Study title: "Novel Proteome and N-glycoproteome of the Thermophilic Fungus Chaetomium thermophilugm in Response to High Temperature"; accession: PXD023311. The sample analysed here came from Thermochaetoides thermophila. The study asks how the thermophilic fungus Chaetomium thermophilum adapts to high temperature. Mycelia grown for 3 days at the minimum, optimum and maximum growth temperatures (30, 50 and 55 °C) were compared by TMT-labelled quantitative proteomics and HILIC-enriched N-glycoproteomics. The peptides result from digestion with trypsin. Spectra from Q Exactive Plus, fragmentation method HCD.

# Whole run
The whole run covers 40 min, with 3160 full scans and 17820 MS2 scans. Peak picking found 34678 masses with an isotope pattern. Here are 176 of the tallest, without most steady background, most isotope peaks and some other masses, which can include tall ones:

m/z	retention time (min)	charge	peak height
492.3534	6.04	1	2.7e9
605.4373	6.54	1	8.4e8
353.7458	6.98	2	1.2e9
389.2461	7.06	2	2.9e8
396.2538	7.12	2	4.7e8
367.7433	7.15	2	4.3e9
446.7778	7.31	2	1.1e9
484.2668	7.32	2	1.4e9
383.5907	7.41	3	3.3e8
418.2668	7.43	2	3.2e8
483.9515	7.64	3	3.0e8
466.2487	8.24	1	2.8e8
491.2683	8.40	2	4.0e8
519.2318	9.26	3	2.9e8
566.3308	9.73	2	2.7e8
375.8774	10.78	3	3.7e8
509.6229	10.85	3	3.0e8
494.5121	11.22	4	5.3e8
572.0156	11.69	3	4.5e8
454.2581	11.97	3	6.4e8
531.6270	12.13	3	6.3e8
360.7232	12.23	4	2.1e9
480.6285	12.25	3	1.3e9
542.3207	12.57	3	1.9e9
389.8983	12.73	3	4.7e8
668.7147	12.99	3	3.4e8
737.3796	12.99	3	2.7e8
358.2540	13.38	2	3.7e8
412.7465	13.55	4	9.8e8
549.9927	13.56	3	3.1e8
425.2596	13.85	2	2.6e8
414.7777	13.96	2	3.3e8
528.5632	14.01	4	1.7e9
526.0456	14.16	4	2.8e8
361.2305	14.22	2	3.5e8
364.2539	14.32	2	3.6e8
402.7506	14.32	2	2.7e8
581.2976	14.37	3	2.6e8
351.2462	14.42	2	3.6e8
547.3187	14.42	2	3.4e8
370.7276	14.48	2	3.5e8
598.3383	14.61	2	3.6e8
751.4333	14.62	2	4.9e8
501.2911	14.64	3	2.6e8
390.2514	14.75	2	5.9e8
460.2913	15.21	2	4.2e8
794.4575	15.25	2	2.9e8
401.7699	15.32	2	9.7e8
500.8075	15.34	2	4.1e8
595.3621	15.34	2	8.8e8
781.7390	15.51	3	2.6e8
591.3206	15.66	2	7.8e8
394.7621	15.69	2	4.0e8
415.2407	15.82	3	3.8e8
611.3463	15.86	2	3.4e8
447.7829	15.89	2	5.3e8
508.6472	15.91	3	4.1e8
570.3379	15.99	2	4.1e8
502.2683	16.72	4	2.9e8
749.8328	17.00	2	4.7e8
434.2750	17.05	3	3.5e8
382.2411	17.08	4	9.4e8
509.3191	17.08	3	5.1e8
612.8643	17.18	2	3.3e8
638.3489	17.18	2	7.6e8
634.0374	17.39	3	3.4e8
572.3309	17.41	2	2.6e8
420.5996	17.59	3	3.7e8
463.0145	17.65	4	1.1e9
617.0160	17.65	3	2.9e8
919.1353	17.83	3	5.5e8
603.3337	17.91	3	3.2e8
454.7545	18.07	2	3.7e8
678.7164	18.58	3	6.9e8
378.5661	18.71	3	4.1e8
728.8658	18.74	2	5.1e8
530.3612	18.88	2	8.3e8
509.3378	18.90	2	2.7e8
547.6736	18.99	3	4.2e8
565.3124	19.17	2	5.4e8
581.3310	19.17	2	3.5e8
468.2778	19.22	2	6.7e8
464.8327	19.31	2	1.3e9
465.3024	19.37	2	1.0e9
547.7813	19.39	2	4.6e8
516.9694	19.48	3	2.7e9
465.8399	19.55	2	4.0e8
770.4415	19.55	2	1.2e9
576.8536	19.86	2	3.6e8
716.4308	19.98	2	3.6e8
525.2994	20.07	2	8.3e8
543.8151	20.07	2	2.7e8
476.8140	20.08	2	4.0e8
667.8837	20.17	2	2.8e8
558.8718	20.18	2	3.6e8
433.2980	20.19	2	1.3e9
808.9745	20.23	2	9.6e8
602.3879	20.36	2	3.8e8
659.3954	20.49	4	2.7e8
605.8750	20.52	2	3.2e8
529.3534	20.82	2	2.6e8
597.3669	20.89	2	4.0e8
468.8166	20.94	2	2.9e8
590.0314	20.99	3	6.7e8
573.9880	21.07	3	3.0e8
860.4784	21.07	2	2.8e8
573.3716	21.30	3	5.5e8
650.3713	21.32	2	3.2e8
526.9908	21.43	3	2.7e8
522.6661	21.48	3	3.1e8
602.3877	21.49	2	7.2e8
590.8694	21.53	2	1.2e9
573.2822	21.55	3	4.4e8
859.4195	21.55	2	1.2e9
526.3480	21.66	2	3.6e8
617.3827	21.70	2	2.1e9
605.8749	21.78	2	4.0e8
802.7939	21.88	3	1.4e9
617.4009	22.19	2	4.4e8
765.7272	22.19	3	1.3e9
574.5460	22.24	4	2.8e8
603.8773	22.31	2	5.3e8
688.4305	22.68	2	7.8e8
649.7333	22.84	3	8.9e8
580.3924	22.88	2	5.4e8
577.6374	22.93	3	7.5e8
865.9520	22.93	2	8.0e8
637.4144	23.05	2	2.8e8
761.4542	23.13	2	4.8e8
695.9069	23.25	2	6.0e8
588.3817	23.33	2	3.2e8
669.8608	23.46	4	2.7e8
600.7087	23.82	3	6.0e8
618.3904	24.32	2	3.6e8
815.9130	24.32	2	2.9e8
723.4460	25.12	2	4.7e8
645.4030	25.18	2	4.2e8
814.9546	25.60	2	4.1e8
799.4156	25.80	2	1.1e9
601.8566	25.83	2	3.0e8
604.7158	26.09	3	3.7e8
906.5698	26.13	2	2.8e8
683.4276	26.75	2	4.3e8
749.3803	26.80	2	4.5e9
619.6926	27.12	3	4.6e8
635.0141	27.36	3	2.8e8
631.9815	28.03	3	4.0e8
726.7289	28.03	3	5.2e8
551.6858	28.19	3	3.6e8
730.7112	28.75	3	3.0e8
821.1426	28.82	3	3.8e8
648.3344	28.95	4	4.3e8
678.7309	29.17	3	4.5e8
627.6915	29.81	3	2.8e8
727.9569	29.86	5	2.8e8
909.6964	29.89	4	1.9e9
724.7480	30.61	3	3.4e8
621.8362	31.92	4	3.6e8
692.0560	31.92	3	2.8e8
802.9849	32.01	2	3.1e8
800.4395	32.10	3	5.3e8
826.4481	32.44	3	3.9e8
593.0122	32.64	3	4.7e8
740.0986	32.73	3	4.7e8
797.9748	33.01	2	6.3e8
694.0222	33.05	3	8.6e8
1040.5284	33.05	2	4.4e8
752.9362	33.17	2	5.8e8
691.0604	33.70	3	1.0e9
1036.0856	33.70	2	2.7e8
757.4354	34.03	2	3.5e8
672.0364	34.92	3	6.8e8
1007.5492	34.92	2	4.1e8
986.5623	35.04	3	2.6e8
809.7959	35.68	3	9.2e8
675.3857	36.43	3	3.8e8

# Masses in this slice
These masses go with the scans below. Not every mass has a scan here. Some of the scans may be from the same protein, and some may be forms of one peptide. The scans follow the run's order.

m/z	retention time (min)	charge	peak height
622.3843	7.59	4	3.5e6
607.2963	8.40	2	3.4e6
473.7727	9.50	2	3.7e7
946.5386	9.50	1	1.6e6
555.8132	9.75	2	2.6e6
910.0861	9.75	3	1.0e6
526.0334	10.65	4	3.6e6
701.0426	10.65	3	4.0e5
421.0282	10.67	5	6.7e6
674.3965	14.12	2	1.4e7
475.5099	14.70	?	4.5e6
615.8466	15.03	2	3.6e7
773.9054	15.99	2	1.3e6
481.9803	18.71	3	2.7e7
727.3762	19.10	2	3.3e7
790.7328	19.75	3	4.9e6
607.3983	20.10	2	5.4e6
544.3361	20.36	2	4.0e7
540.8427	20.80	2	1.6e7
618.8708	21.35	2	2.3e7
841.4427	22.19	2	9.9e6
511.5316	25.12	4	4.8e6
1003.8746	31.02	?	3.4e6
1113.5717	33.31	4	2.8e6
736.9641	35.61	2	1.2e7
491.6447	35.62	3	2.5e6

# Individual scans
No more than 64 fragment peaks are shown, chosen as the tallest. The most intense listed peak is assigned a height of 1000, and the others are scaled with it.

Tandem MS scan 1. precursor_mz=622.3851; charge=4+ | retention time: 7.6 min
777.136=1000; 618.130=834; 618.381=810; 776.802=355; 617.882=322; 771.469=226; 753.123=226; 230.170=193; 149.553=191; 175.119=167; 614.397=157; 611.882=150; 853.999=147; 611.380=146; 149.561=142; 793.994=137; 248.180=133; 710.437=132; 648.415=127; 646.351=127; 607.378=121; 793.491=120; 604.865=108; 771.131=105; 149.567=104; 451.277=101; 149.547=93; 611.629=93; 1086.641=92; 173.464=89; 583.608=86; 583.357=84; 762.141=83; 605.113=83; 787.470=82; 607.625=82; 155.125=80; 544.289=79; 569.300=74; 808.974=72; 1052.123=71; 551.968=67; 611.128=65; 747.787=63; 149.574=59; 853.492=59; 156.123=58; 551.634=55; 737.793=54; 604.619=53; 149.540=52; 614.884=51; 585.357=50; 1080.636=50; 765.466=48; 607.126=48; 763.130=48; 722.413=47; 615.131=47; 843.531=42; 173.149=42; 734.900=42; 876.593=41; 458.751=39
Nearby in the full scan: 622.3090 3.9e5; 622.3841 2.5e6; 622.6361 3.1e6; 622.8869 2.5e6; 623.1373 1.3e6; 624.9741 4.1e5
Matched peaks:
ion	m/z
y1	175.119
y6	646.351
y10^2	793.491
y11^3	648.415
y13^3	710.437
b3	544.289
b4^2	451.277
b8^3	614.397
b12^3	737.793
b13^3	771.469
prec-H2O^4	617.882
prec-NH3^4	618.130
whole tag	230.170
prec-NH3^4 M+1	618.381
y10^2 M+1	793.994
Top candidate: [+229.1629]-QGEK[+229.1629]PQK[+229.1629]K[+229.1629]PVSSTR
Assignment confidence: 50%
Protein: 60S ribosomal protein L6 (CTHT_0009640, G0S0D6, Chaetomium thermophilum), if the peptide is right

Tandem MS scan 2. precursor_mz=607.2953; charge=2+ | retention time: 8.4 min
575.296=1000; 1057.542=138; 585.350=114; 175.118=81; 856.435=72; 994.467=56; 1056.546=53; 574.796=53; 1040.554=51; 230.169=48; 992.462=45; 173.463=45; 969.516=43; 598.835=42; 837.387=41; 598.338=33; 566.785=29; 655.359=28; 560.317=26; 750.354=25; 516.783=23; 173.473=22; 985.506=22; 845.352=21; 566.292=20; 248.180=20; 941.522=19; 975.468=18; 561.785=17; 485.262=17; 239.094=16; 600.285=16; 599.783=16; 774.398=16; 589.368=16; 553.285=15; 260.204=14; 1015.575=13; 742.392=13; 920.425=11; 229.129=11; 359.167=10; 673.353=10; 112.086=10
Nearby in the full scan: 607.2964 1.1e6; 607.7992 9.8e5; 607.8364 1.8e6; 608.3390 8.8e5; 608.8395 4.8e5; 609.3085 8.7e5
Matched peaks:
ion	m/z
y1	175.118
y6	750.354
y7	837.387
y3-NH3	359.167
b4-CH4SO	673.353
b5-CH4SO	774.398
prec-CH4SO^2	575.296
imm. R-NH3	112.086
whole tag	230.169
Top candidate: [+229.1629]-M[+15.9949]SC[+57.0215]LTSNR
Assignment confidence: 75%
Protein: Disintegrin and metalloproteinase domain-containing protein B (CTHT_0004400, G0RZW0, Chaetomium thermophilum), if the peptide is right

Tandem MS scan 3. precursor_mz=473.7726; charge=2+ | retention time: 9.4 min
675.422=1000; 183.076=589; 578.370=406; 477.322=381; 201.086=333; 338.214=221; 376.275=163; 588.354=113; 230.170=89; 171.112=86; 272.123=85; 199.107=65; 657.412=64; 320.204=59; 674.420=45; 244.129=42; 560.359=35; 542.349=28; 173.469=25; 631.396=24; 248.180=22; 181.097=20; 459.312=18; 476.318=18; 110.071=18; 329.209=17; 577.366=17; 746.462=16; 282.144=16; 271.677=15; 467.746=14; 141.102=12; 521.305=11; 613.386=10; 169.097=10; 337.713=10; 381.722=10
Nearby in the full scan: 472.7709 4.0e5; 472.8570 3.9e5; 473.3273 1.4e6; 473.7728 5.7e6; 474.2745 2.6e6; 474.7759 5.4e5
Matched peaks:
ion	m/z
y1	376.275
y2	477.322
y3	578.370
y4	675.422
y4^2	338.214
y5	746.462
b2	201.086
b3	272.123
y2-H2O	459.312
y3-H2O	560.359
y4-H2O	657.412
y4-H2O^2	329.209
b2-H2O	183.076
a3	244.129
int AP-CO	141.102
int AP	169.097
int PT-CO	171.112
int PT-H2O	181.097
int PT	199.107
whole tag	230.170
Top candidate: [+42.0106]-SAAPTTK[+229.1629]
Assignment confidence: 99%
Protein: 60S ribosomal protein L6 (CTHT_0009640, G0S0D6, Chaetomium thermophilum)

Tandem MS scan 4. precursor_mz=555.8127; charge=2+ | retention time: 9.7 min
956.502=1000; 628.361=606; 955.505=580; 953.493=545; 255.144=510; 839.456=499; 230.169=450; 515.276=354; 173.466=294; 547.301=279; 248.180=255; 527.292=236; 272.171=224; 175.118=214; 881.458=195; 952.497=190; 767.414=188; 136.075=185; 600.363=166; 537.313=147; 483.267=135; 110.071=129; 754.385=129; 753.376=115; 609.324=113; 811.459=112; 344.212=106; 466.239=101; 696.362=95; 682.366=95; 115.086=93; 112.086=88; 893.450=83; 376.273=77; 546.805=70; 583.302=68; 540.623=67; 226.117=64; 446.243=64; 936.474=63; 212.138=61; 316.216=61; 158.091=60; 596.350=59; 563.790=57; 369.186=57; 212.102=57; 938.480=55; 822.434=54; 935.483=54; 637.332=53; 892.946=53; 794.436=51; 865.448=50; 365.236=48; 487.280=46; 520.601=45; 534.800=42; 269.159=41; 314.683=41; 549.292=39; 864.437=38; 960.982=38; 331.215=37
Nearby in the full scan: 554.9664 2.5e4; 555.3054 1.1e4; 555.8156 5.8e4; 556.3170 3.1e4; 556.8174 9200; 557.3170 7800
Matched peaks:
ion	m/z
y1	175.118
y2	272.171
y4	483.267
y5	596.350
y7	767.414
b1	344.212
b3	515.276
b4	628.361
b6	839.456
y1-NH3	158.091
y2-NH3	255.144
y3-NH3	369.186
y4-NH3	466.239
b6-NH3	822.434
a1	316.216
a3	487.280
a4	600.363
a6	811.459
prec-H2O^2	546.805
prec-NH3^2	547.301
imm. R-NH3	112.086
whole tag	230.169
Top candidate: [+229.1629]-NGNLPNPR
Assignment confidence: 98%
Protein: K Homology domain-containing protein (CTHT_0000680, G0RYV2, Chaetomium thermophilum)

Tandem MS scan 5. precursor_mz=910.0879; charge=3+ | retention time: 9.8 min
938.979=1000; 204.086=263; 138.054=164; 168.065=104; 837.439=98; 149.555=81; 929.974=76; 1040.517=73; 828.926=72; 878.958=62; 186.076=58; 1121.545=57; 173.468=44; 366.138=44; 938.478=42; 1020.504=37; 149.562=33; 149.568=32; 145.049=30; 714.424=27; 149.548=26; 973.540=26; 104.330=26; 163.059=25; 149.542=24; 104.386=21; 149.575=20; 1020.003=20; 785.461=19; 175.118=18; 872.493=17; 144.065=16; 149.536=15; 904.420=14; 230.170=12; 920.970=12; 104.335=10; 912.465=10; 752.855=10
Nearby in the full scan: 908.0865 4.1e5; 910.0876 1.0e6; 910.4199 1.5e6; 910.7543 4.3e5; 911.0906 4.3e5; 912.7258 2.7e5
Matched peaks:
ion	m/z
y1	175.118
y7	714.424
y8	785.461
y9	872.493
y10	973.540
ox HexNAc fragment	138.054
ox HexNAc fragment	144.065
ox HexNAc-2H2O	168.065
ox HexNAc-H2O	186.076
ox HexNAc	204.086
ox HexHexNAc	366.138
Y0^2	837.439
Y1^2	938.979
Y2^2	1040.517
Y3^2	1121.545
whole tag	230.170
Top candidate: [+229.1629]-NNN[+1054.3700]ETSAGANVVVR
Assignment confidence: 90%
Protein: Disintegrin and metalloproteinase domain-containing protein B (CTHT_0004400, G0RZW0, Chaetomium thermophilum)

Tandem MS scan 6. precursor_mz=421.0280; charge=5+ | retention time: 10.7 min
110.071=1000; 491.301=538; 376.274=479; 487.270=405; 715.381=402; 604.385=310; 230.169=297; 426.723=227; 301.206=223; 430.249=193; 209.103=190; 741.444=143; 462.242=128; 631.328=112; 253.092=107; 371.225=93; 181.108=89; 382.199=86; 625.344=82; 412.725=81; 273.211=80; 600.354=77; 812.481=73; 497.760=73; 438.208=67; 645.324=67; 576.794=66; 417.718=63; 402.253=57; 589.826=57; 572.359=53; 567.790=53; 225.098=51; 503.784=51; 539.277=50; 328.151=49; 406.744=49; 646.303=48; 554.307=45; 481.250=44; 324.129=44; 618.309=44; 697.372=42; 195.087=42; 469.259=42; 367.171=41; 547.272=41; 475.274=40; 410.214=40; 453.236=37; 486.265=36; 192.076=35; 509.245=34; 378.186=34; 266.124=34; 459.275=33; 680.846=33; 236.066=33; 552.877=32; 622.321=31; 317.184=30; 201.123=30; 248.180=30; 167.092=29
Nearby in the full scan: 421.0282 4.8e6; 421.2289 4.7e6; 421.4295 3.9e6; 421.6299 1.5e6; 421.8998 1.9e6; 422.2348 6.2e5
Matched peaks:
ion	m/z
y1	376.274
y2	491.301
y3	604.385
y4	741.444
y4^2	371.225
y5	812.481
y5^2	406.744
y6^2	475.274
y6^3	317.184
y7^2	503.784
y8^2	554.307
y9^2	589.826
y10^2	625.344
b1	301.206
b2	430.249
b3	487.270
b4	600.354
b5	715.381
b6^2	426.723
b7^2	462.242
b8^2	497.760
b10^2	576.794
b11^2	645.324
b12^2	680.846
b3-H2O	469.259
b5-H2O	697.372
b6-H2O^2	417.718
b7-H2O^2	453.236
b9-H2O^2	539.277
b10-H2O^2	567.790
a1	273.211
a2	402.253
a3	459.275
a4	572.359
int GH-CO	167.092
int HA-CO	181.108
int GH	195.087
int HA	209.103
int DH-CO	225.098
int DH	253.092
int GHA	266.124
int DHA	324.129
int ATGH	367.171
imm. H	110.071
whole tag	230.169
Top candidate: [+229.1629]-AEGLDHAATGHAHLDK[+229.1629]
Assignment confidence: 99%
Protein: CobW/HypB/UreG nucleotide-binding domain-containing protein (CTHT_0033040, G0S5I1, Chaetomium thermophilum)

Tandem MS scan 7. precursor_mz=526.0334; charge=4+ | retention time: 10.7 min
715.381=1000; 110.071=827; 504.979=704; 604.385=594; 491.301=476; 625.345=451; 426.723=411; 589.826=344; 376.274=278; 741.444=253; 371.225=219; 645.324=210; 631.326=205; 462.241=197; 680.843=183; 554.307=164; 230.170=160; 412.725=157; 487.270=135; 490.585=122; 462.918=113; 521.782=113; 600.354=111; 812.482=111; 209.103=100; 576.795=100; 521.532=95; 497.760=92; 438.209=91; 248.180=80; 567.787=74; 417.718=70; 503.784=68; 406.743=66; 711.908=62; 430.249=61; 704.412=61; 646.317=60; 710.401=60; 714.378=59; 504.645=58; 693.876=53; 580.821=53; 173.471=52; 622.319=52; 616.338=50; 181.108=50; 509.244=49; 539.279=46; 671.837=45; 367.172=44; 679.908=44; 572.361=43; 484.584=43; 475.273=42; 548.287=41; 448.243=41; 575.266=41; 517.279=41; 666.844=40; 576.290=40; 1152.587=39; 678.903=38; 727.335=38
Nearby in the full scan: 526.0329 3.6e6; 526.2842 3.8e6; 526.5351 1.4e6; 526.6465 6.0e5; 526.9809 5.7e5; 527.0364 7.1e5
Same neutral mass as scan 6, at another charge and at about the same time. The peaks in common include that scan's y4^2, y5, y5^2, y6^2, y7^2, y8^2, y9^2 and y10^2.
Matched peaks:
ion	m/z
y1	376.274
y2	491.301
y3	604.385
y4	741.444
y4^2	371.225
y5	812.482
y5^2	406.743
y6^2	475.273
y7^2	503.784
y8^2	554.307
y9^2	589.826
y10^2	625.345
y11^2	693.876
y11^3	462.918
b2	430.249
b3	487.270
b4	600.354
b5	715.381
b6^2	426.723
b7^2	462.241
b8^2	497.760
b9^2	548.287
b10	1152.587
b10^2	576.795
b11^2	645.324
b12^2	680.843
y9-H2O^2	580.821
y10-H2O^2	616.338
b6-H2O^2	417.718
b9-H2O^2	539.279
b10-H2O^2	567.787
b12-H2O^2	671.837
a4	572.361
prec-H2O^4	521.532
prec-NH3^4	521.782
int HA-CO	181.108
int HA	209.103
int ATGH	367.172
imm. H	110.071
whole tag	230.170
Top candidate: [+229.1629]-AEGLDHAATGHAHLDK[+229.1629]
Assignment confidence: 99%
Protein: CobW/HypB/UreG nucleotide-binding domain-containing protein (CTHT_0033040, G0S5I1, Chaetomium thermophilum)

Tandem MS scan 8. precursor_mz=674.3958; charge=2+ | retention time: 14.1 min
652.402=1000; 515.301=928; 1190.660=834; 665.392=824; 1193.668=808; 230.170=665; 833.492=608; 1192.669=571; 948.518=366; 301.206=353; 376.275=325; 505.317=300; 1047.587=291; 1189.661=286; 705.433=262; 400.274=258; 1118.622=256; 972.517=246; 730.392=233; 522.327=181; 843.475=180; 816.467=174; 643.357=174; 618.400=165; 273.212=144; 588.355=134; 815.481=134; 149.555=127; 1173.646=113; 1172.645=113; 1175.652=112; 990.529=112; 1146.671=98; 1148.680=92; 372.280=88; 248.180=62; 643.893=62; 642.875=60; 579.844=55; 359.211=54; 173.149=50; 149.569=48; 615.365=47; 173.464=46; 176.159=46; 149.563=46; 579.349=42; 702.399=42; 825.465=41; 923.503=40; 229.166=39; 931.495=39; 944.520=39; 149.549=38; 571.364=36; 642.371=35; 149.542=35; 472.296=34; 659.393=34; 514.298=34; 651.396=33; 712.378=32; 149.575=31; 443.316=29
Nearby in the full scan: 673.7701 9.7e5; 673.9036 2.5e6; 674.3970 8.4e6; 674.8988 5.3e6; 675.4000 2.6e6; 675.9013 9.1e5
Matched peaks:
ion	m/z
y1	376.275
y2	505.317
y3	618.400
y4	705.433
y5	833.492
y6	948.518
y7	1047.587
b1	301.206
b2	400.274
b3	515.301
b4	643.357
b5	730.392
b6	843.475
b7	972.517
y5-H2O	815.481
y5-NH3	816.467
y6-NH3	931.495
b5-H2O	712.378
b6-H2O	825.465
a1	273.212
a2	372.280
a4	615.365
a5	702.399
a7	944.520
prec-H2O^2	665.392
whole tag	230.170
Top candidate: [+229.1629]-AVDQSIEK[+229.1629]
Assignment confidence: 99%
Protein: COP9 signalosome complex subunit 5 (CTHT_0026970, G0S6V1, Chaetomium thermophilum)

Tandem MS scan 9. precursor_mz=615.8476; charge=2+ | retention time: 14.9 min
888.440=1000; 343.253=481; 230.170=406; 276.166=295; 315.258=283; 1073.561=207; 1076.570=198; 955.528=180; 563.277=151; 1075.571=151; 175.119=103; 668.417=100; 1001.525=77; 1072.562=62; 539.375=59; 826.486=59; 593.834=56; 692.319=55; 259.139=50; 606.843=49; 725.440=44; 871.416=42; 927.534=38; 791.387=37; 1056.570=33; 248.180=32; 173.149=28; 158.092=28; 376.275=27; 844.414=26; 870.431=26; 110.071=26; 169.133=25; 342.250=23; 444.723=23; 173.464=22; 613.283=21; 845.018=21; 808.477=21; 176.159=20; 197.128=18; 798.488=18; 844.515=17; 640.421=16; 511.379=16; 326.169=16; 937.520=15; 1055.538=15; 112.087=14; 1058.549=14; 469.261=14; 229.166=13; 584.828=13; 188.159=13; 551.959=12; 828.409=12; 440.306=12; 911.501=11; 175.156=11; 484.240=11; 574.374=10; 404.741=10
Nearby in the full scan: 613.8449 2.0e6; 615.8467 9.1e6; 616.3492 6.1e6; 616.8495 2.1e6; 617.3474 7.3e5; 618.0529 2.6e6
Matched peaks:
ion	m/z
y1	175.119
y2	276.166
y5	563.277
y6	692.319
y7	791.387
y8	888.440
y8^2	444.723
b1	343.253
b2	440.306
b3	539.375
b4	668.417
b5	725.440
b6	826.486
b7	955.528
b8	1056.570
y1-NH3	158.092
y2-NH3	259.139
y8-H2O	870.431
y8-NH3	871.416
b6-H2O	808.477
b7-H2O	937.520
a1	315.258
a3	511.379
a4	640.421
a6	798.488
a7	927.534
prec-H2O^2	606.843
int PV-CO	169.133
int PV	197.128
int PVE	326.169
int PVEGT	484.240
int PVEGTE	613.283
imm. R-NH3	112.087
whole tag	230.170
Top candidate: [+229.1629]-LPVEGTETR
Assignment confidence: 99%
Protein: COP9 signalosome complex subunit 5 (CTHT_0026970, G0S6V1, Chaetomium thermophilum)

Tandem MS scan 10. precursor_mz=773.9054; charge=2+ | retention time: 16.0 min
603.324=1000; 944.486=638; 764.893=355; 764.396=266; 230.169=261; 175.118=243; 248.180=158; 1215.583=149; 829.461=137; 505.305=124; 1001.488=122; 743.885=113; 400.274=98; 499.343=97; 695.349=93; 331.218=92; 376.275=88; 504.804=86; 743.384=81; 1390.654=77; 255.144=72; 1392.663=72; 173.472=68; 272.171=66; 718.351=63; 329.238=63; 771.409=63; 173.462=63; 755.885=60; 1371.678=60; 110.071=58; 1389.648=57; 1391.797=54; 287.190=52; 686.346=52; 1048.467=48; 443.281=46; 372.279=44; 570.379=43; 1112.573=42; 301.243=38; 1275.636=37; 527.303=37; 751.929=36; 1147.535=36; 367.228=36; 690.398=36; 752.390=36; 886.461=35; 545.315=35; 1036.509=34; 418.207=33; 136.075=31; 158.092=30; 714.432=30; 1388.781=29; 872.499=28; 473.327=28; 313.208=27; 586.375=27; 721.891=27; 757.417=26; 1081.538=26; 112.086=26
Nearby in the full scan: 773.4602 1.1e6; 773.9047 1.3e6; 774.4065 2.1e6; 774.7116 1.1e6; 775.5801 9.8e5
Matched peaks:
ion	m/z
y1	175.118
y2	272.171
y5	603.324
y6	718.351
y9	1048.467
y10	1147.535
b1	287.190
b2	400.274
b3	499.343
b4	586.375
b5	714.432
b6	829.461
b7	944.486
b9	1112.573
b10	1275.636
y1-NH3	158.092
y2-NH3	255.144
y3-NH3	418.207
a2	372.279
prec-H2O^2	764.893
imm. R-NH3	112.086
imm. Y	136.075
whole tag	230.169
Top candidate: [+229.1629]-GIVSQDDPAYPR
Assignment confidence: 99%
Protein: RING-type domain-containing protein (CTHT_0064260, G0SEM3, Chaetomium thermophilum)
Looks chimeric with: [+229.1629]-VNWQEDVDRR (2+), giving y2 331.218, b2 443.281, y4 545.315, b4 757.417, b5 886.461, b6 1001.488, b8 1215.583, b9 1371.678

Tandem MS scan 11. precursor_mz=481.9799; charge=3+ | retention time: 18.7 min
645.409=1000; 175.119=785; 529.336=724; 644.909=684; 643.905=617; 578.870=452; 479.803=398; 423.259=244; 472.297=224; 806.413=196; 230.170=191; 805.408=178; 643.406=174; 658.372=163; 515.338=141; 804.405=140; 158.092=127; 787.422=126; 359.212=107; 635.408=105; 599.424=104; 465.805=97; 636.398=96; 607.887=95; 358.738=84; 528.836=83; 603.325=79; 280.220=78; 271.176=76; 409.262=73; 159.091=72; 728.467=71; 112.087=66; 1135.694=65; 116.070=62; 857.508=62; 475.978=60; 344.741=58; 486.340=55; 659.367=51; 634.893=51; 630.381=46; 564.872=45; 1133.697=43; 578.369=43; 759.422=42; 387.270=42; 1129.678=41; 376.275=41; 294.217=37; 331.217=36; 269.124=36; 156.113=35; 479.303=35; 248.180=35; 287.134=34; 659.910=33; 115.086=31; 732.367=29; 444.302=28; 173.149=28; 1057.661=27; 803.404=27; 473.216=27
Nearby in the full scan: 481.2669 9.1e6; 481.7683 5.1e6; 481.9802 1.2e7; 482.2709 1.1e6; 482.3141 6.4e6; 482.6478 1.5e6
Matched peaks: -
Top candidate: not identified

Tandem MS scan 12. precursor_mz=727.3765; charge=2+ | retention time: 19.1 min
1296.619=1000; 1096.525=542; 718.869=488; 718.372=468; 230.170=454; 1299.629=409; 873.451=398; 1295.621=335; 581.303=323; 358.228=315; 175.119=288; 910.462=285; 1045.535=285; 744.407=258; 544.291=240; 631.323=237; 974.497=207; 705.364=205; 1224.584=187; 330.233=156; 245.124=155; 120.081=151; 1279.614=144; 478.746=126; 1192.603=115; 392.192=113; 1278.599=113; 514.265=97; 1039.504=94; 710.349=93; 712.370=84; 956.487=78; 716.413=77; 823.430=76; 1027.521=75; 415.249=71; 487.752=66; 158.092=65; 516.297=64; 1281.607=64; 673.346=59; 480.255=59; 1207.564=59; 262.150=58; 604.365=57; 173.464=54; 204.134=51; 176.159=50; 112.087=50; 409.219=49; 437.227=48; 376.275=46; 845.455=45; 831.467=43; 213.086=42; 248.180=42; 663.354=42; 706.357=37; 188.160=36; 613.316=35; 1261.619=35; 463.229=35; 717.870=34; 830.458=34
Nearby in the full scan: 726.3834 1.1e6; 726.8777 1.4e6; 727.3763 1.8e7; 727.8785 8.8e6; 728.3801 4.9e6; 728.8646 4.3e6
Matched peaks:
ion	m/z
y1	175.119
y2	262.150
y3	409.219
y4	480.255
y5	581.303
y6	710.349
y7	823.430
y8	910.462
y9	1039.504
y10	1096.525
b1	358.228
b2	415.249
b3	544.291
b4	631.323
b5	744.407
b6	873.451
b7	974.497
b8	1045.535
b9	1192.603
y1-NH3	158.092
y2-NH3	245.124
y3-NH3	392.192
y4-NH3	463.229
b4-H2O	613.316
b7-H2O	956.487
b8-H2O	1027.521
b10-H2O	1261.619
a1	330.233
a3	516.297
a5	716.413
a6	845.455
prec-H2O^2	718.372
prec-NH3^2	718.869
imm. R-NH3	112.087
imm. F	120.081
whole tag	230.170
Top candidate: [+229.1629]-QGESIETAFSR
Assignment confidence: 99%
Protein: Alpha-keto ester reductase-like protein (CTHT_0006030, G0RYA8, Chaetomium thermophilum)

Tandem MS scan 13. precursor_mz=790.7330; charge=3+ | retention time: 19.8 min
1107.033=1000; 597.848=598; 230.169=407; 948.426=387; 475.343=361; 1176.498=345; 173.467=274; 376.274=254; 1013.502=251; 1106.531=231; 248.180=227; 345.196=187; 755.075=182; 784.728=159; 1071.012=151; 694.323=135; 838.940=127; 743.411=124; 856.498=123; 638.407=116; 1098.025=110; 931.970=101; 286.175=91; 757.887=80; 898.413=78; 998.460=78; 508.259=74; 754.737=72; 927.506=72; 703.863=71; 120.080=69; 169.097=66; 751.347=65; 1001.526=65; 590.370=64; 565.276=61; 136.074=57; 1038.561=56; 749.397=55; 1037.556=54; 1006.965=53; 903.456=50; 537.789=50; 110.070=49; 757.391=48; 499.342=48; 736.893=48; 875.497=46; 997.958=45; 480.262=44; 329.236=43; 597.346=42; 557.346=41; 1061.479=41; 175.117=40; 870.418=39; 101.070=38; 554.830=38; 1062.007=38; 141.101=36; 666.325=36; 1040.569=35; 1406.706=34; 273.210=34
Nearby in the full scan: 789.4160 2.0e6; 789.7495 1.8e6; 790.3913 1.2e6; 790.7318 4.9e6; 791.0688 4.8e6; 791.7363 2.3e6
Matched peaks:
ion	m/z
y1	376.274
y2	475.343
y3	590.370
y6^2	597.848
y8^2	736.893
y10^2	838.940
y11^2	903.456
y12^2	931.970
y13^2	1013.502
b1	345.196
b2	508.259
b3	565.276
b4	694.323
b5	751.347
b6	898.413
b7	1061.479
b8	1176.498
b12^2	948.426
b13^2	997.958
a2	480.262
a4	666.325
a6	870.418
prec-H2O^3	784.728
imm. F	120.080
imm. Y	136.074
whole tag	230.169
b13^2 M+1	998.460
Top candidate: [+229.1629]-DYGEGFYDSC[+57.0215]K[+229.1629]DVK[+229.1629]
Assignment confidence: 99%
Protein: Hedgehog receptor-like protein (CTHT_0043300, G0SAS3, Chaetomium thermophilum)

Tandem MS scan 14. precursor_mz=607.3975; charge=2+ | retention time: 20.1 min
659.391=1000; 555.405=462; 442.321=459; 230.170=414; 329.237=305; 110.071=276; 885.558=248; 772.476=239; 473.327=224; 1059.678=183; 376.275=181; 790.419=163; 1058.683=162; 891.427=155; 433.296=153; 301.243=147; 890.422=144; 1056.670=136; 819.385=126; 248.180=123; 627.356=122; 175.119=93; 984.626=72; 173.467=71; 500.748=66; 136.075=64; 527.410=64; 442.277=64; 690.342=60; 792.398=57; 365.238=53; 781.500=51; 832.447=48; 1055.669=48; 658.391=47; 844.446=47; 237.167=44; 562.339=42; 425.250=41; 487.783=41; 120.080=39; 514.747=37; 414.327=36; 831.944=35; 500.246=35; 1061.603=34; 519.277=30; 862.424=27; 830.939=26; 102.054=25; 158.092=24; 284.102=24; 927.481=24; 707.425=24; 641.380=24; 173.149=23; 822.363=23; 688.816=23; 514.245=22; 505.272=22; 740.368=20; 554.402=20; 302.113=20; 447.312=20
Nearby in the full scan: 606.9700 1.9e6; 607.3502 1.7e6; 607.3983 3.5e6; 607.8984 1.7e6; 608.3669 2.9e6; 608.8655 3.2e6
Matched peaks:
ion	m/z
y1	376.275
y2	433.296
y3	562.339
y4	659.391
y5	772.476
y6	885.558
b1	329.237
b2	442.321
b3	555.405
b5	781.500
y4-H2O	641.380
a1	301.243
a2	414.327
a3	527.410
imm. E	102.054
whole tag	230.170
Top candidate: [+229.1629]-VIIPEGK[+229.1629]
Assignment confidence: 99%
Protein: Glycosyltransferase family 28 N-terminal domain-containing protein (CTHT_0053400, G0SDY0, Chaetomium thermophilum)

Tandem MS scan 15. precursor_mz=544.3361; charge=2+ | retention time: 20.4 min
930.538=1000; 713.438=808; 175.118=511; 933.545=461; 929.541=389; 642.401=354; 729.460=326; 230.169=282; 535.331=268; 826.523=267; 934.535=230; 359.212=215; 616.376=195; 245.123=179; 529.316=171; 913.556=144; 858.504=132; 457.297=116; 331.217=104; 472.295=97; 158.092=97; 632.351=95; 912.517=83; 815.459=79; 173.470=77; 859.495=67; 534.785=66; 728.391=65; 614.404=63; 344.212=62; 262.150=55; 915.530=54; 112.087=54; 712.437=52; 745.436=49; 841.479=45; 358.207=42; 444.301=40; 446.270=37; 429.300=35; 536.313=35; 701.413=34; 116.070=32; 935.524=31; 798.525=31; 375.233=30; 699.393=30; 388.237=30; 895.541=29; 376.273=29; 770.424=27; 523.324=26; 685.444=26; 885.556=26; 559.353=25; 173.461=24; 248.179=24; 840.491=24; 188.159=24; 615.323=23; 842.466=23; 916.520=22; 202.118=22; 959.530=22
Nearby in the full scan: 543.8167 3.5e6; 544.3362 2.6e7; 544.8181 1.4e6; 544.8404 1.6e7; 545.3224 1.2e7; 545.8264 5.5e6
Matched peaks:
ion	m/z
y1	175.118
y2	262.150
y3	375.233
y4	446.270
y5	559.353
y6	616.376
y7	729.460
b1	359.212
b2	472.295
b3	529.316
b4	642.401
b5	713.438
b6	826.523
b7	913.556
y1-NH3	158.092
y2-NH3	245.123
y3-NH3	358.207
y7-NH3	712.437
b7-H2O	895.541
a1	331.217
a2	444.301
a4	614.404
a5	685.444
a6	798.525
a7	885.556
prec-H2O^2	535.331
imm. R-NH3	112.087
whole tag	230.169
Top candidate: [+229.1629]-ELGLAISR
Assignment confidence: 99%
Protein: Alpha-keto ester reductase-like protein (CTHT_0006030, G0RYA8, Chaetomium thermophilum)
Looks chimeric with: [+229.1629]-SAPWGLAR (2+), giving b2 388.237, y6 699.393, b5 728.391, y7 770.424, b6 841.479, b7 912.517

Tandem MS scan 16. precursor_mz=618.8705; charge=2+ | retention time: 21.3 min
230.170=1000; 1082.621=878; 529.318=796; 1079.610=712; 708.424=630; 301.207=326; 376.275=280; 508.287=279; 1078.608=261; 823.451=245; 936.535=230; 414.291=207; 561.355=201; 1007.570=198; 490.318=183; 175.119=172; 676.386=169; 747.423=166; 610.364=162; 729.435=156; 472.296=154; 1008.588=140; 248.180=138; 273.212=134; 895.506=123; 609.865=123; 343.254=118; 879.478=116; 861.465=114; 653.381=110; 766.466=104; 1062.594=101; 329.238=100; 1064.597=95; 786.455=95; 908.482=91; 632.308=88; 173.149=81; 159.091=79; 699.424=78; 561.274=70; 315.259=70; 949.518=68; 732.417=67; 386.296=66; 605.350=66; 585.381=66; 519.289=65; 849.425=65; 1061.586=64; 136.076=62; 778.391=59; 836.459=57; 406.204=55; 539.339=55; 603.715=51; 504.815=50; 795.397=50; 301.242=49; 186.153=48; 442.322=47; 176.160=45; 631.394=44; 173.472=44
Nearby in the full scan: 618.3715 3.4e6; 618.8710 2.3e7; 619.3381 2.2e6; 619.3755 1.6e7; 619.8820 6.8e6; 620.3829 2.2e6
Matched peaks:
ion	m/z
y1	376.275
y2	490.318
y3	561.355
y4	708.424
y5	823.451
y6	936.535
b1	301.207
b2	414.291
b3	529.318
b4	676.386
b5	747.423
b6	861.465
a1	273.212
a2	386.296
prec-H2O^2	609.865
whole tag	230.170
prec-H2O^2 M+1	610.364
Top candidate: [+229.1629]-ALDFANK[+229.1629]
Assignment confidence: 99%
Protein: HTH APSES-type domain-containing protein (CTHT_0051480, G0SDE3, Chaetomium thermophilum)

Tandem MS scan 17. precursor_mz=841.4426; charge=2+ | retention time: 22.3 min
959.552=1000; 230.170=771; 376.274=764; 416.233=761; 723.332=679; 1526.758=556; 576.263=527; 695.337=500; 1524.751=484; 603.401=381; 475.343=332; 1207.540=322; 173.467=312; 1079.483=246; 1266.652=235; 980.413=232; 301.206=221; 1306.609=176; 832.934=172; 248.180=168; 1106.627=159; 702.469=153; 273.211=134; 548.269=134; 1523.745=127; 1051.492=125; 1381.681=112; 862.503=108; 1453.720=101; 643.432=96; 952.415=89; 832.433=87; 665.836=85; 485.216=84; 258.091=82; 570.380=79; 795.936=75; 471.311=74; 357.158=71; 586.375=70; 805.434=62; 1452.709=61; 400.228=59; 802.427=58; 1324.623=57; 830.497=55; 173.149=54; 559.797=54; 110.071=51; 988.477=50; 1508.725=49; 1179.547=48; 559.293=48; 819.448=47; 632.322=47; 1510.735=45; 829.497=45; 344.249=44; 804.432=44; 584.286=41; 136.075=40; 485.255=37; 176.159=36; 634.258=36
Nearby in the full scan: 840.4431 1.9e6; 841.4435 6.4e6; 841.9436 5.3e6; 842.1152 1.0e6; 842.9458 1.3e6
Matched peaks:
ion	m/z
y1	376.274
y2	475.343
y3	603.401
y4	702.469
y5	862.503
y6	959.552
y7	1106.627
y8	1266.652
y9	1381.681
b1	301.206
b2	416.233
b3	576.263
b4	723.332
b6	980.413
b7	1079.483
b8	1207.540
b9	1306.609
y3-NH3	586.375
a1	273.211
a3	548.269
a4	695.337
a6	952.415
a7	1051.492
a8	1179.547
prec-H2O^2	832.433
prec-NH3^2	832.934
int PC[+57.0215]	258.091
int PC[+57.0215]V	357.158
int PC[+57.0215]VQ	485.216
int PC[+57.0215]VQV	584.286
whole tag	230.170
Top candidate: [+229.1629]-ADC[+57.0215]FPC[+57.0215]VQVK[+229.1629]
Assignment confidence: 99%
Protein: Hedgehog receptor-like protein (CTHT_0043300, G0SAS3, Chaetomium thermophilum)

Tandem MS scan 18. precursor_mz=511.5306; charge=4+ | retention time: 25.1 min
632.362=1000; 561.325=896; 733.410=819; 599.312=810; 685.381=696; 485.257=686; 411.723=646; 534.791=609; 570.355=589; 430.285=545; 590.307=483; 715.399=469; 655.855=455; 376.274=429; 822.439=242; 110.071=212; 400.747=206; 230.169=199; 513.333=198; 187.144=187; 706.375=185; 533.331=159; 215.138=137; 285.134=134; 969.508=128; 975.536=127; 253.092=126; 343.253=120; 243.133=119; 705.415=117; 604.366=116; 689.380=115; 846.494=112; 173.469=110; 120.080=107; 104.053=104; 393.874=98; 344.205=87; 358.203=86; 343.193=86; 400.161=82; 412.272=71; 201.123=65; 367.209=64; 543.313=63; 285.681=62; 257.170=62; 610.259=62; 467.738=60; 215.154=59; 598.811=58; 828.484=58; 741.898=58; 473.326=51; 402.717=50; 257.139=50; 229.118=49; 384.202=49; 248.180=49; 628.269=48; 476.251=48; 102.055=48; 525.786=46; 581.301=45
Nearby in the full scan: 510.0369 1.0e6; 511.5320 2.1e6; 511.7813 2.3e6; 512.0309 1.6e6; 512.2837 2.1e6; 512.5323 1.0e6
Matched peaks:
ion	m/z
y1	376.274
y2	513.333
y2^2	257.170
y3	570.355
y3^2	285.681
y4	685.381
y4^2	343.193
y5	822.439
y5^2	411.723
y6	969.508
y6^2	485.257
y7^2	534.791
y8^2	599.312
y9^2	655.855
y10^2	706.375
y11^2	741.898
b1	343.253
b2	430.285
b3	561.325
b4	632.362
b5	733.410
b6	846.494
b7	975.536
y5-H2O^2	402.717
y6-H2O^2	476.251
y7-H2O^2	525.786
y8-H2O^2	590.307
b2-H2O	412.272
b3-H2O	543.313
b5-H2O	715.399
b6-H2O	828.484
a3	533.331
a4	604.366
a5	705.415
int TL-CO	187.144
int EV-CO	201.123
int TL	215.138
int EV	229.118
int LE	243.133
int HD	253.092
int FH-CO	257.139
int FH	285.134
int VFH	384.202
int FHD	400.161
imm. E	102.055
imm. M	104.053
imm. H	110.071
imm. F	120.080
whole tag	230.169
Top candidate: [+229.1629]-LSMATLEVFHDGHK[+229.1629]
Assignment confidence: 99%
Protein: Nucleoporin NUP82 (NUP82, G0S4F3, Chaetomium thermophilum)

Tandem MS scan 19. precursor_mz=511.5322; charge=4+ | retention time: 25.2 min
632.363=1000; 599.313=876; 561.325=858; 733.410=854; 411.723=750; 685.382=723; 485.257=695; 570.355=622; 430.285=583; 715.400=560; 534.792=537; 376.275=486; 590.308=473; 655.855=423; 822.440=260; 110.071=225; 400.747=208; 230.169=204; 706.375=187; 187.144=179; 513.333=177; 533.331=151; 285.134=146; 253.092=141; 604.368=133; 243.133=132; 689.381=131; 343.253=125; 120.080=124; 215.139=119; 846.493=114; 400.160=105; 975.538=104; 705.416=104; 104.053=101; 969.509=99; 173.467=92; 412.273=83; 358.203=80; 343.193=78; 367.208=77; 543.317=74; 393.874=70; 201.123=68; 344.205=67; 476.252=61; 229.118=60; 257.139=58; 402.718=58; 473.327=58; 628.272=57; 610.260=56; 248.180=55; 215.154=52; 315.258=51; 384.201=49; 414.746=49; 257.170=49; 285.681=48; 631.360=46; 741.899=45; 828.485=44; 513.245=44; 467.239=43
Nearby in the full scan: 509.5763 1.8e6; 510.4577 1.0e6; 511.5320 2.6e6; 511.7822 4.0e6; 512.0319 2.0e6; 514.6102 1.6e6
Same precursor as scan 18 and at about the same time. Shared peaks include that scan's y5^2, y6, y6^2, y7^2, y8^2, y9^2, y10^2 and y11^2.
Matched peaks:
ion	m/z
y1	376.275
y2	513.333
y2^2	257.170
y3	570.355
y3^2	285.681
y4	685.382
y4^2	343.193
y5	822.440
y5^2	411.723
y6	969.509
y6^2	485.257
y7^2	534.792
y8^2	599.313
y9^2	655.855
y10^2	706.375
y11^2	741.899
b1	343.253
b2	430.285
b3	561.325
b4	632.363
b5	733.410
b6	846.493
b7	975.538
y5-H2O^2	402.718
y6-H2O^2	476.252
y8-H2O^2	590.308
b2-H2O	412.273
b3-H2O	543.317
b5-H2O	715.400
b6-H2O	828.485
a1	315.258
a3	533.331
a4	604.368
a5	705.416
int TL-CO	187.144
int EV-CO	201.123
int TL	215.139
int EV	229.118
int LE	243.133
int HD	253.092
int FH-CO	257.139
int FH	285.134
int VFH	384.201
int FHD	400.160
int EVFH	513.245
imm. M	104.053
imm. H	110.071
imm. F	120.080
whole tag	230.169
Top candidate: [+229.1629]-LSMATLEVFHDGHK[+229.1629]
Assignment confidence: 99%
Protein: Nucleoporin NUP82 (NUP82, G0S4F3, Chaetomium thermophilum)

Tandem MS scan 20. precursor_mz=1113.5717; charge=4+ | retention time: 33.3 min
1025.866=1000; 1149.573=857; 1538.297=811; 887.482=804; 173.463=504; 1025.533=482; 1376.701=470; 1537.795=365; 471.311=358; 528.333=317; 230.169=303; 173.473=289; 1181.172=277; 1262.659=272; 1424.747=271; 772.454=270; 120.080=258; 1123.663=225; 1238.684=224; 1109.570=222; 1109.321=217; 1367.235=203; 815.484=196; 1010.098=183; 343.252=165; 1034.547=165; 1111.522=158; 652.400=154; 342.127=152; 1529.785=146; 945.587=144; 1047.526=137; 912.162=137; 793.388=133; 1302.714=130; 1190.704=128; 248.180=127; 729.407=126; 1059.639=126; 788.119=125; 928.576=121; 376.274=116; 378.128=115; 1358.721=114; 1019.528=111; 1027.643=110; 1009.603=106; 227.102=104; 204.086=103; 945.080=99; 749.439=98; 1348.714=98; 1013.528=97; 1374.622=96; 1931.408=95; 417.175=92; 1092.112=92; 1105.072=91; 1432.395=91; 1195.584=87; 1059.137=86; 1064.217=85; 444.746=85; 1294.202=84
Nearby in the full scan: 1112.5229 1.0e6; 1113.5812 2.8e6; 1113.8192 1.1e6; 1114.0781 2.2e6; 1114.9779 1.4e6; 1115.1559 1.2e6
Matched peaks:
ion	m/z
y5	815.484
y6	928.576
y7	1027.643
y8	1190.704
y9^2	652.400
y12^2	945.080
y13^2	1009.603
y14^2	1059.137
y15^2	1123.663
y15^3	749.439
y16^2	1181.172
y17^2	1238.684
y18^2	1302.714
y19^2	1367.235
y20^2	1424.747
y22^2	1537.795
y22^3	1025.533
b1	343.252
b2	471.311
b3	528.333
b5	772.454
b6	887.482
b7	1034.547
b8	1149.573
b9	1262.659
b10	1376.701
y18-NH3^2	1294.202
y19-NH3^2	1358.721
a10	1348.714
int PE	227.102
int PED	342.127
int DFD	378.128
int GPFD	417.175
imm. F	120.080
whole tag	230.169
y12^2 M+1	945.587
y13^2 M+1	1010.098
y22^3 M+1	1025.866
y14^2 M+1	1059.639
y22^2 M+1	1538.297
Top candidate: [+229.1629]-LQGPFDFDLNPEDEQDDEVELK[+229.1629]DIYVIGEK[+229.1629]PR at M+1
Assignment confidence: 75%
Lower-ranked matches: [+229.1629]-LQGPFDFDLN[+0.9840]PEDEQDDEVELK[+229.1629]DIYVIGEK[+229.1629]PR 20%
Either deamidation, or the instrument picked a heavier isotope.
Protein: Nucleoporin NUP82 (NUP82, G0S4F3, Chaetomium thermophilum)

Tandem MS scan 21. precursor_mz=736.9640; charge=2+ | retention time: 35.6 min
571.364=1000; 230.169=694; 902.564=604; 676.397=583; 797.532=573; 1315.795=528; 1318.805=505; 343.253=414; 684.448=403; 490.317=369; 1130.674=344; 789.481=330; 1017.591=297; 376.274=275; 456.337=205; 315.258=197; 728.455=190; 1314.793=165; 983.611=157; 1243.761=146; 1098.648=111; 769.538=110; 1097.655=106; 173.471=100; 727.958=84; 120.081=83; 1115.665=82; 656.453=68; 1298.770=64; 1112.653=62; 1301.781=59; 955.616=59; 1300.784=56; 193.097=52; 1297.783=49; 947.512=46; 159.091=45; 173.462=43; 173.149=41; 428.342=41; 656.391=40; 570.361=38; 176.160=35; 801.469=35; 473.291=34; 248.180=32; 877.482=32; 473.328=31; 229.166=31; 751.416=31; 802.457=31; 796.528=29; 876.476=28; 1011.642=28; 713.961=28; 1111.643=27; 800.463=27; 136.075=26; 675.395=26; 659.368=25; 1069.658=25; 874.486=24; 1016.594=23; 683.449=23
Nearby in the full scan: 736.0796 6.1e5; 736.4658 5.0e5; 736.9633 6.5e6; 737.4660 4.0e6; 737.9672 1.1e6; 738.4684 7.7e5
Matched peaks:
ion	m/z
y1	376.274
y2	490.317
y3	676.397
y4	789.481
y5	902.564
y6	1017.591
y7	1130.674
b1	343.253
b2	456.337
b3	571.364
b4	684.448
b5	797.532
b6	983.611
b7	1097.655
y2-NH3	473.291
y3-NH3	659.368
a1	315.258
a2	428.342
a4	656.453
a5	769.538
a6	955.616
a7	1069.658
prec-H2O^2	727.958
prec-NH3^2	728.455
imm. W	159.091
whole tag	230.169
Top candidate: [+229.1629]-LLDLLWNK[+229.1629]
Assignment confidence: 99%
Protein: COP9 signalosome complex subunit 5 (CTHT_0026970, G0S6V1, Chaetomium thermophilum)

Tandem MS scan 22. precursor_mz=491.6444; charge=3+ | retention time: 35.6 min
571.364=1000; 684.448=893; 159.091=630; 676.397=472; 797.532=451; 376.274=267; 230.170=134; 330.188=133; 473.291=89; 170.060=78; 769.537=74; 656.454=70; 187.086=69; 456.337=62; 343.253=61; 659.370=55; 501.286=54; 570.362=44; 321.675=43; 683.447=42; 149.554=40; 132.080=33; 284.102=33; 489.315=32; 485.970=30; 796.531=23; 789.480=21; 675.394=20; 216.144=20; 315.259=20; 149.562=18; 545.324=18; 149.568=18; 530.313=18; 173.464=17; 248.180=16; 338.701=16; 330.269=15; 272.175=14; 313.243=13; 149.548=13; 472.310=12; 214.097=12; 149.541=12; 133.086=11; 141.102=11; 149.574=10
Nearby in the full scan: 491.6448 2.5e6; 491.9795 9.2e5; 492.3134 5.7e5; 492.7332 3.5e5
Same neutral mass as scan 21, at another charge and at about the same time. Recurring here: that scan's b1, b2, b3, b4, b5, y1, y3 and y4.
Matched peaks:
ion	m/z
y1	376.274
y3	676.397
y3^2	338.701
y4	789.480
b1	343.253
b2	456.337
b3	571.364
b4	684.448
b5	797.532
y2-H2O	472.310
y2-NH3	473.291
y3-NH3	659.370
y3-NH3^2	330.188
a1	315.259
a4	656.454
a5	769.537
prec-NH3^3	485.970
imm. W	159.091
whole tag	230.170
Top candidate: [+229.1629]-LLDLLWNK[+229.1629]
Assignment confidence: 99%
Protein: COP9 signalosome complex subunit 5 (CTHT_0026970, G0S6V1, Chaetomium thermophilum)

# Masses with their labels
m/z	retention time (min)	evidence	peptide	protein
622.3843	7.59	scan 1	[+229.1629]-QGEK[+229.1629]PQK[+229.1629]K[+229.1629]PVSSTR (only a guess)	60S ribosomal protein L6 (G0S0D6), if the peptide is right
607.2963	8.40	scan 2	[+229.1629]-M[+15.9949]SC[+57.0215]LTSNR (uncertain)	Disintegrin and metalloproteinase domain-containing protein B (G0RZW0), if the peptide is right
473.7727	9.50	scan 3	[+42.0106]-SAAPTTK[+229.1629]	60S ribosomal protein L6 (G0S0D6)
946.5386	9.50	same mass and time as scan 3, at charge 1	[+42.0106]-SAAPTTK[+229.1629]	60S ribosomal protein L6 (G0S0D6)
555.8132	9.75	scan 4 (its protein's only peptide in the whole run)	[+229.1629]-NGNLPNPR	K Homology domain-containing protein (G0RYV2) (rests on one peptide)
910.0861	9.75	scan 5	[+229.1629]-NNN[+1054.3700]ETSAGANVVVR	Disintegrin and metalloproteinase domain-containing protein B (G0RZW0)
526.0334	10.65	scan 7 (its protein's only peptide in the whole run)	[+229.1629]-AEGLDHAATGHAHLDK[+229.1629]	CobW/HypB/UreG nucleotide-binding domain-containing protein (G0S5I1) (rests on one peptide)
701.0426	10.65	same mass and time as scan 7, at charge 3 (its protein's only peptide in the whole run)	[+229.1629]-AEGLDHAATGHAHLDK[+229.1629]	CobW/HypB/UreG nucleotide-binding domain-containing protein (G0S5I1) (rests on one peptide)
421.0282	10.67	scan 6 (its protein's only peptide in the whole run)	[+229.1629]-AEGLDHAATGHAHLDK[+229.1629]	CobW/HypB/UreG nucleotide-binding domain-containing protein (G0S5I1) (rests on one peptide)
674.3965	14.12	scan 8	[+229.1629]-AVDQSIEK[+229.1629]	COP9 signalosome complex subunit 5 (G0S6V1)
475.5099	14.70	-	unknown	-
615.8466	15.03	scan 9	[+229.1629]-LPVEGTETR	COP9 signalosome complex subunit 5 (G0S6V1)
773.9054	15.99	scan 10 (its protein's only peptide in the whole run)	[+229.1629]-GIVSQDDPAYPR	RING-type domain-containing protein (G0SEM3) (rests on one peptide)
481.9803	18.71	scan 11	unknown	-
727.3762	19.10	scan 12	[+229.1629]-QGESIETAFSR	Alpha-keto ester reductase-like protein (G0RYA8)
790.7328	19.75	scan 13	[+229.1629]-DYGEGFYDSC[+57.0215]K[+229.1629]DVK[+229.1629]	Hedgehog receptor-like protein (G0SAS3)
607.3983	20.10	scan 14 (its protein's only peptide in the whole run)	[+229.1629]-VIIPEGK[+229.1629]	Glycosyltransferase family 28 N-terminal domain-containing protein (G0SDY0) (rests on one peptide)
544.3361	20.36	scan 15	[+229.1629]-ELGLAISR	Alpha-keto ester reductase-like protein (G0RYA8)
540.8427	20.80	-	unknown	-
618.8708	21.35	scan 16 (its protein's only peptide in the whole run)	[+229.1629]-ALDFANK[+229.1629]	HTH APSES-type domain-containing protein (G0SDE3) (rests on one peptide)
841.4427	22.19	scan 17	[+229.1629]-ADC[+57.0215]FPC[+57.0215]VQVK[+229.1629]	Hedgehog receptor-like protein (G0SAS3)
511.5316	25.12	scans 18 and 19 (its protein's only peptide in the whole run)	[+229.1629]-LSMATLEVFHDGHK[+229.1629]	NUP82 (rests on one peptide)
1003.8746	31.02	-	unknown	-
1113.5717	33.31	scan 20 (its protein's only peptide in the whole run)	[+229.1629]-LQGPFDFDLNPEDEQDDEVELK[+229.1629]DIYVIGEK[+229.1629]PR at M+1 (uncertain)	NUP82 (rests on one peptide)
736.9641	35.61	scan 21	[+229.1629]-LLDLLWNK[+229.1629]	COP9 signalosome complex subunit 5 (G0S6V1)
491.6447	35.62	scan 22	[+229.1629]-LLDLLWNK[+229.1629]	COP9 signalosome complex subunit 5 (G0S6V1)

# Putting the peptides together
- Scans 8, 9, 21 and 22: 3 peptides of COP9 signalosome complex subunit 5 (CTHT_0026970, G0S6V1, Chaetomium thermophilum). These scans cover residues 3125-3133, 3272-3279 and 3344-3351 of its 3382 residues.
- Scans 12 and 15: 2 peptides of Alpha-keto ester reductase-like protein (CTHT_0006030, G0RYA8, Chaetomium thermophilum). These scans cover residues 70-77 and 95-105 of its 304 residues.
- Scans 13 and 17: 2 peptides of Hedgehog receptor-like protein (CTHT_0043300, G0SAS3, Chaetomium thermophilum). These scans cover residues 163-176 and 786-795 of its 1313 residues.
- Scans 18, 19 and 20: 2 peptides of Nucleoporin NUP82 (NUP82, G0S4F3, Chaetomium thermophilum). These scans cover residues 369-400 and 659-672 of its 882 residues.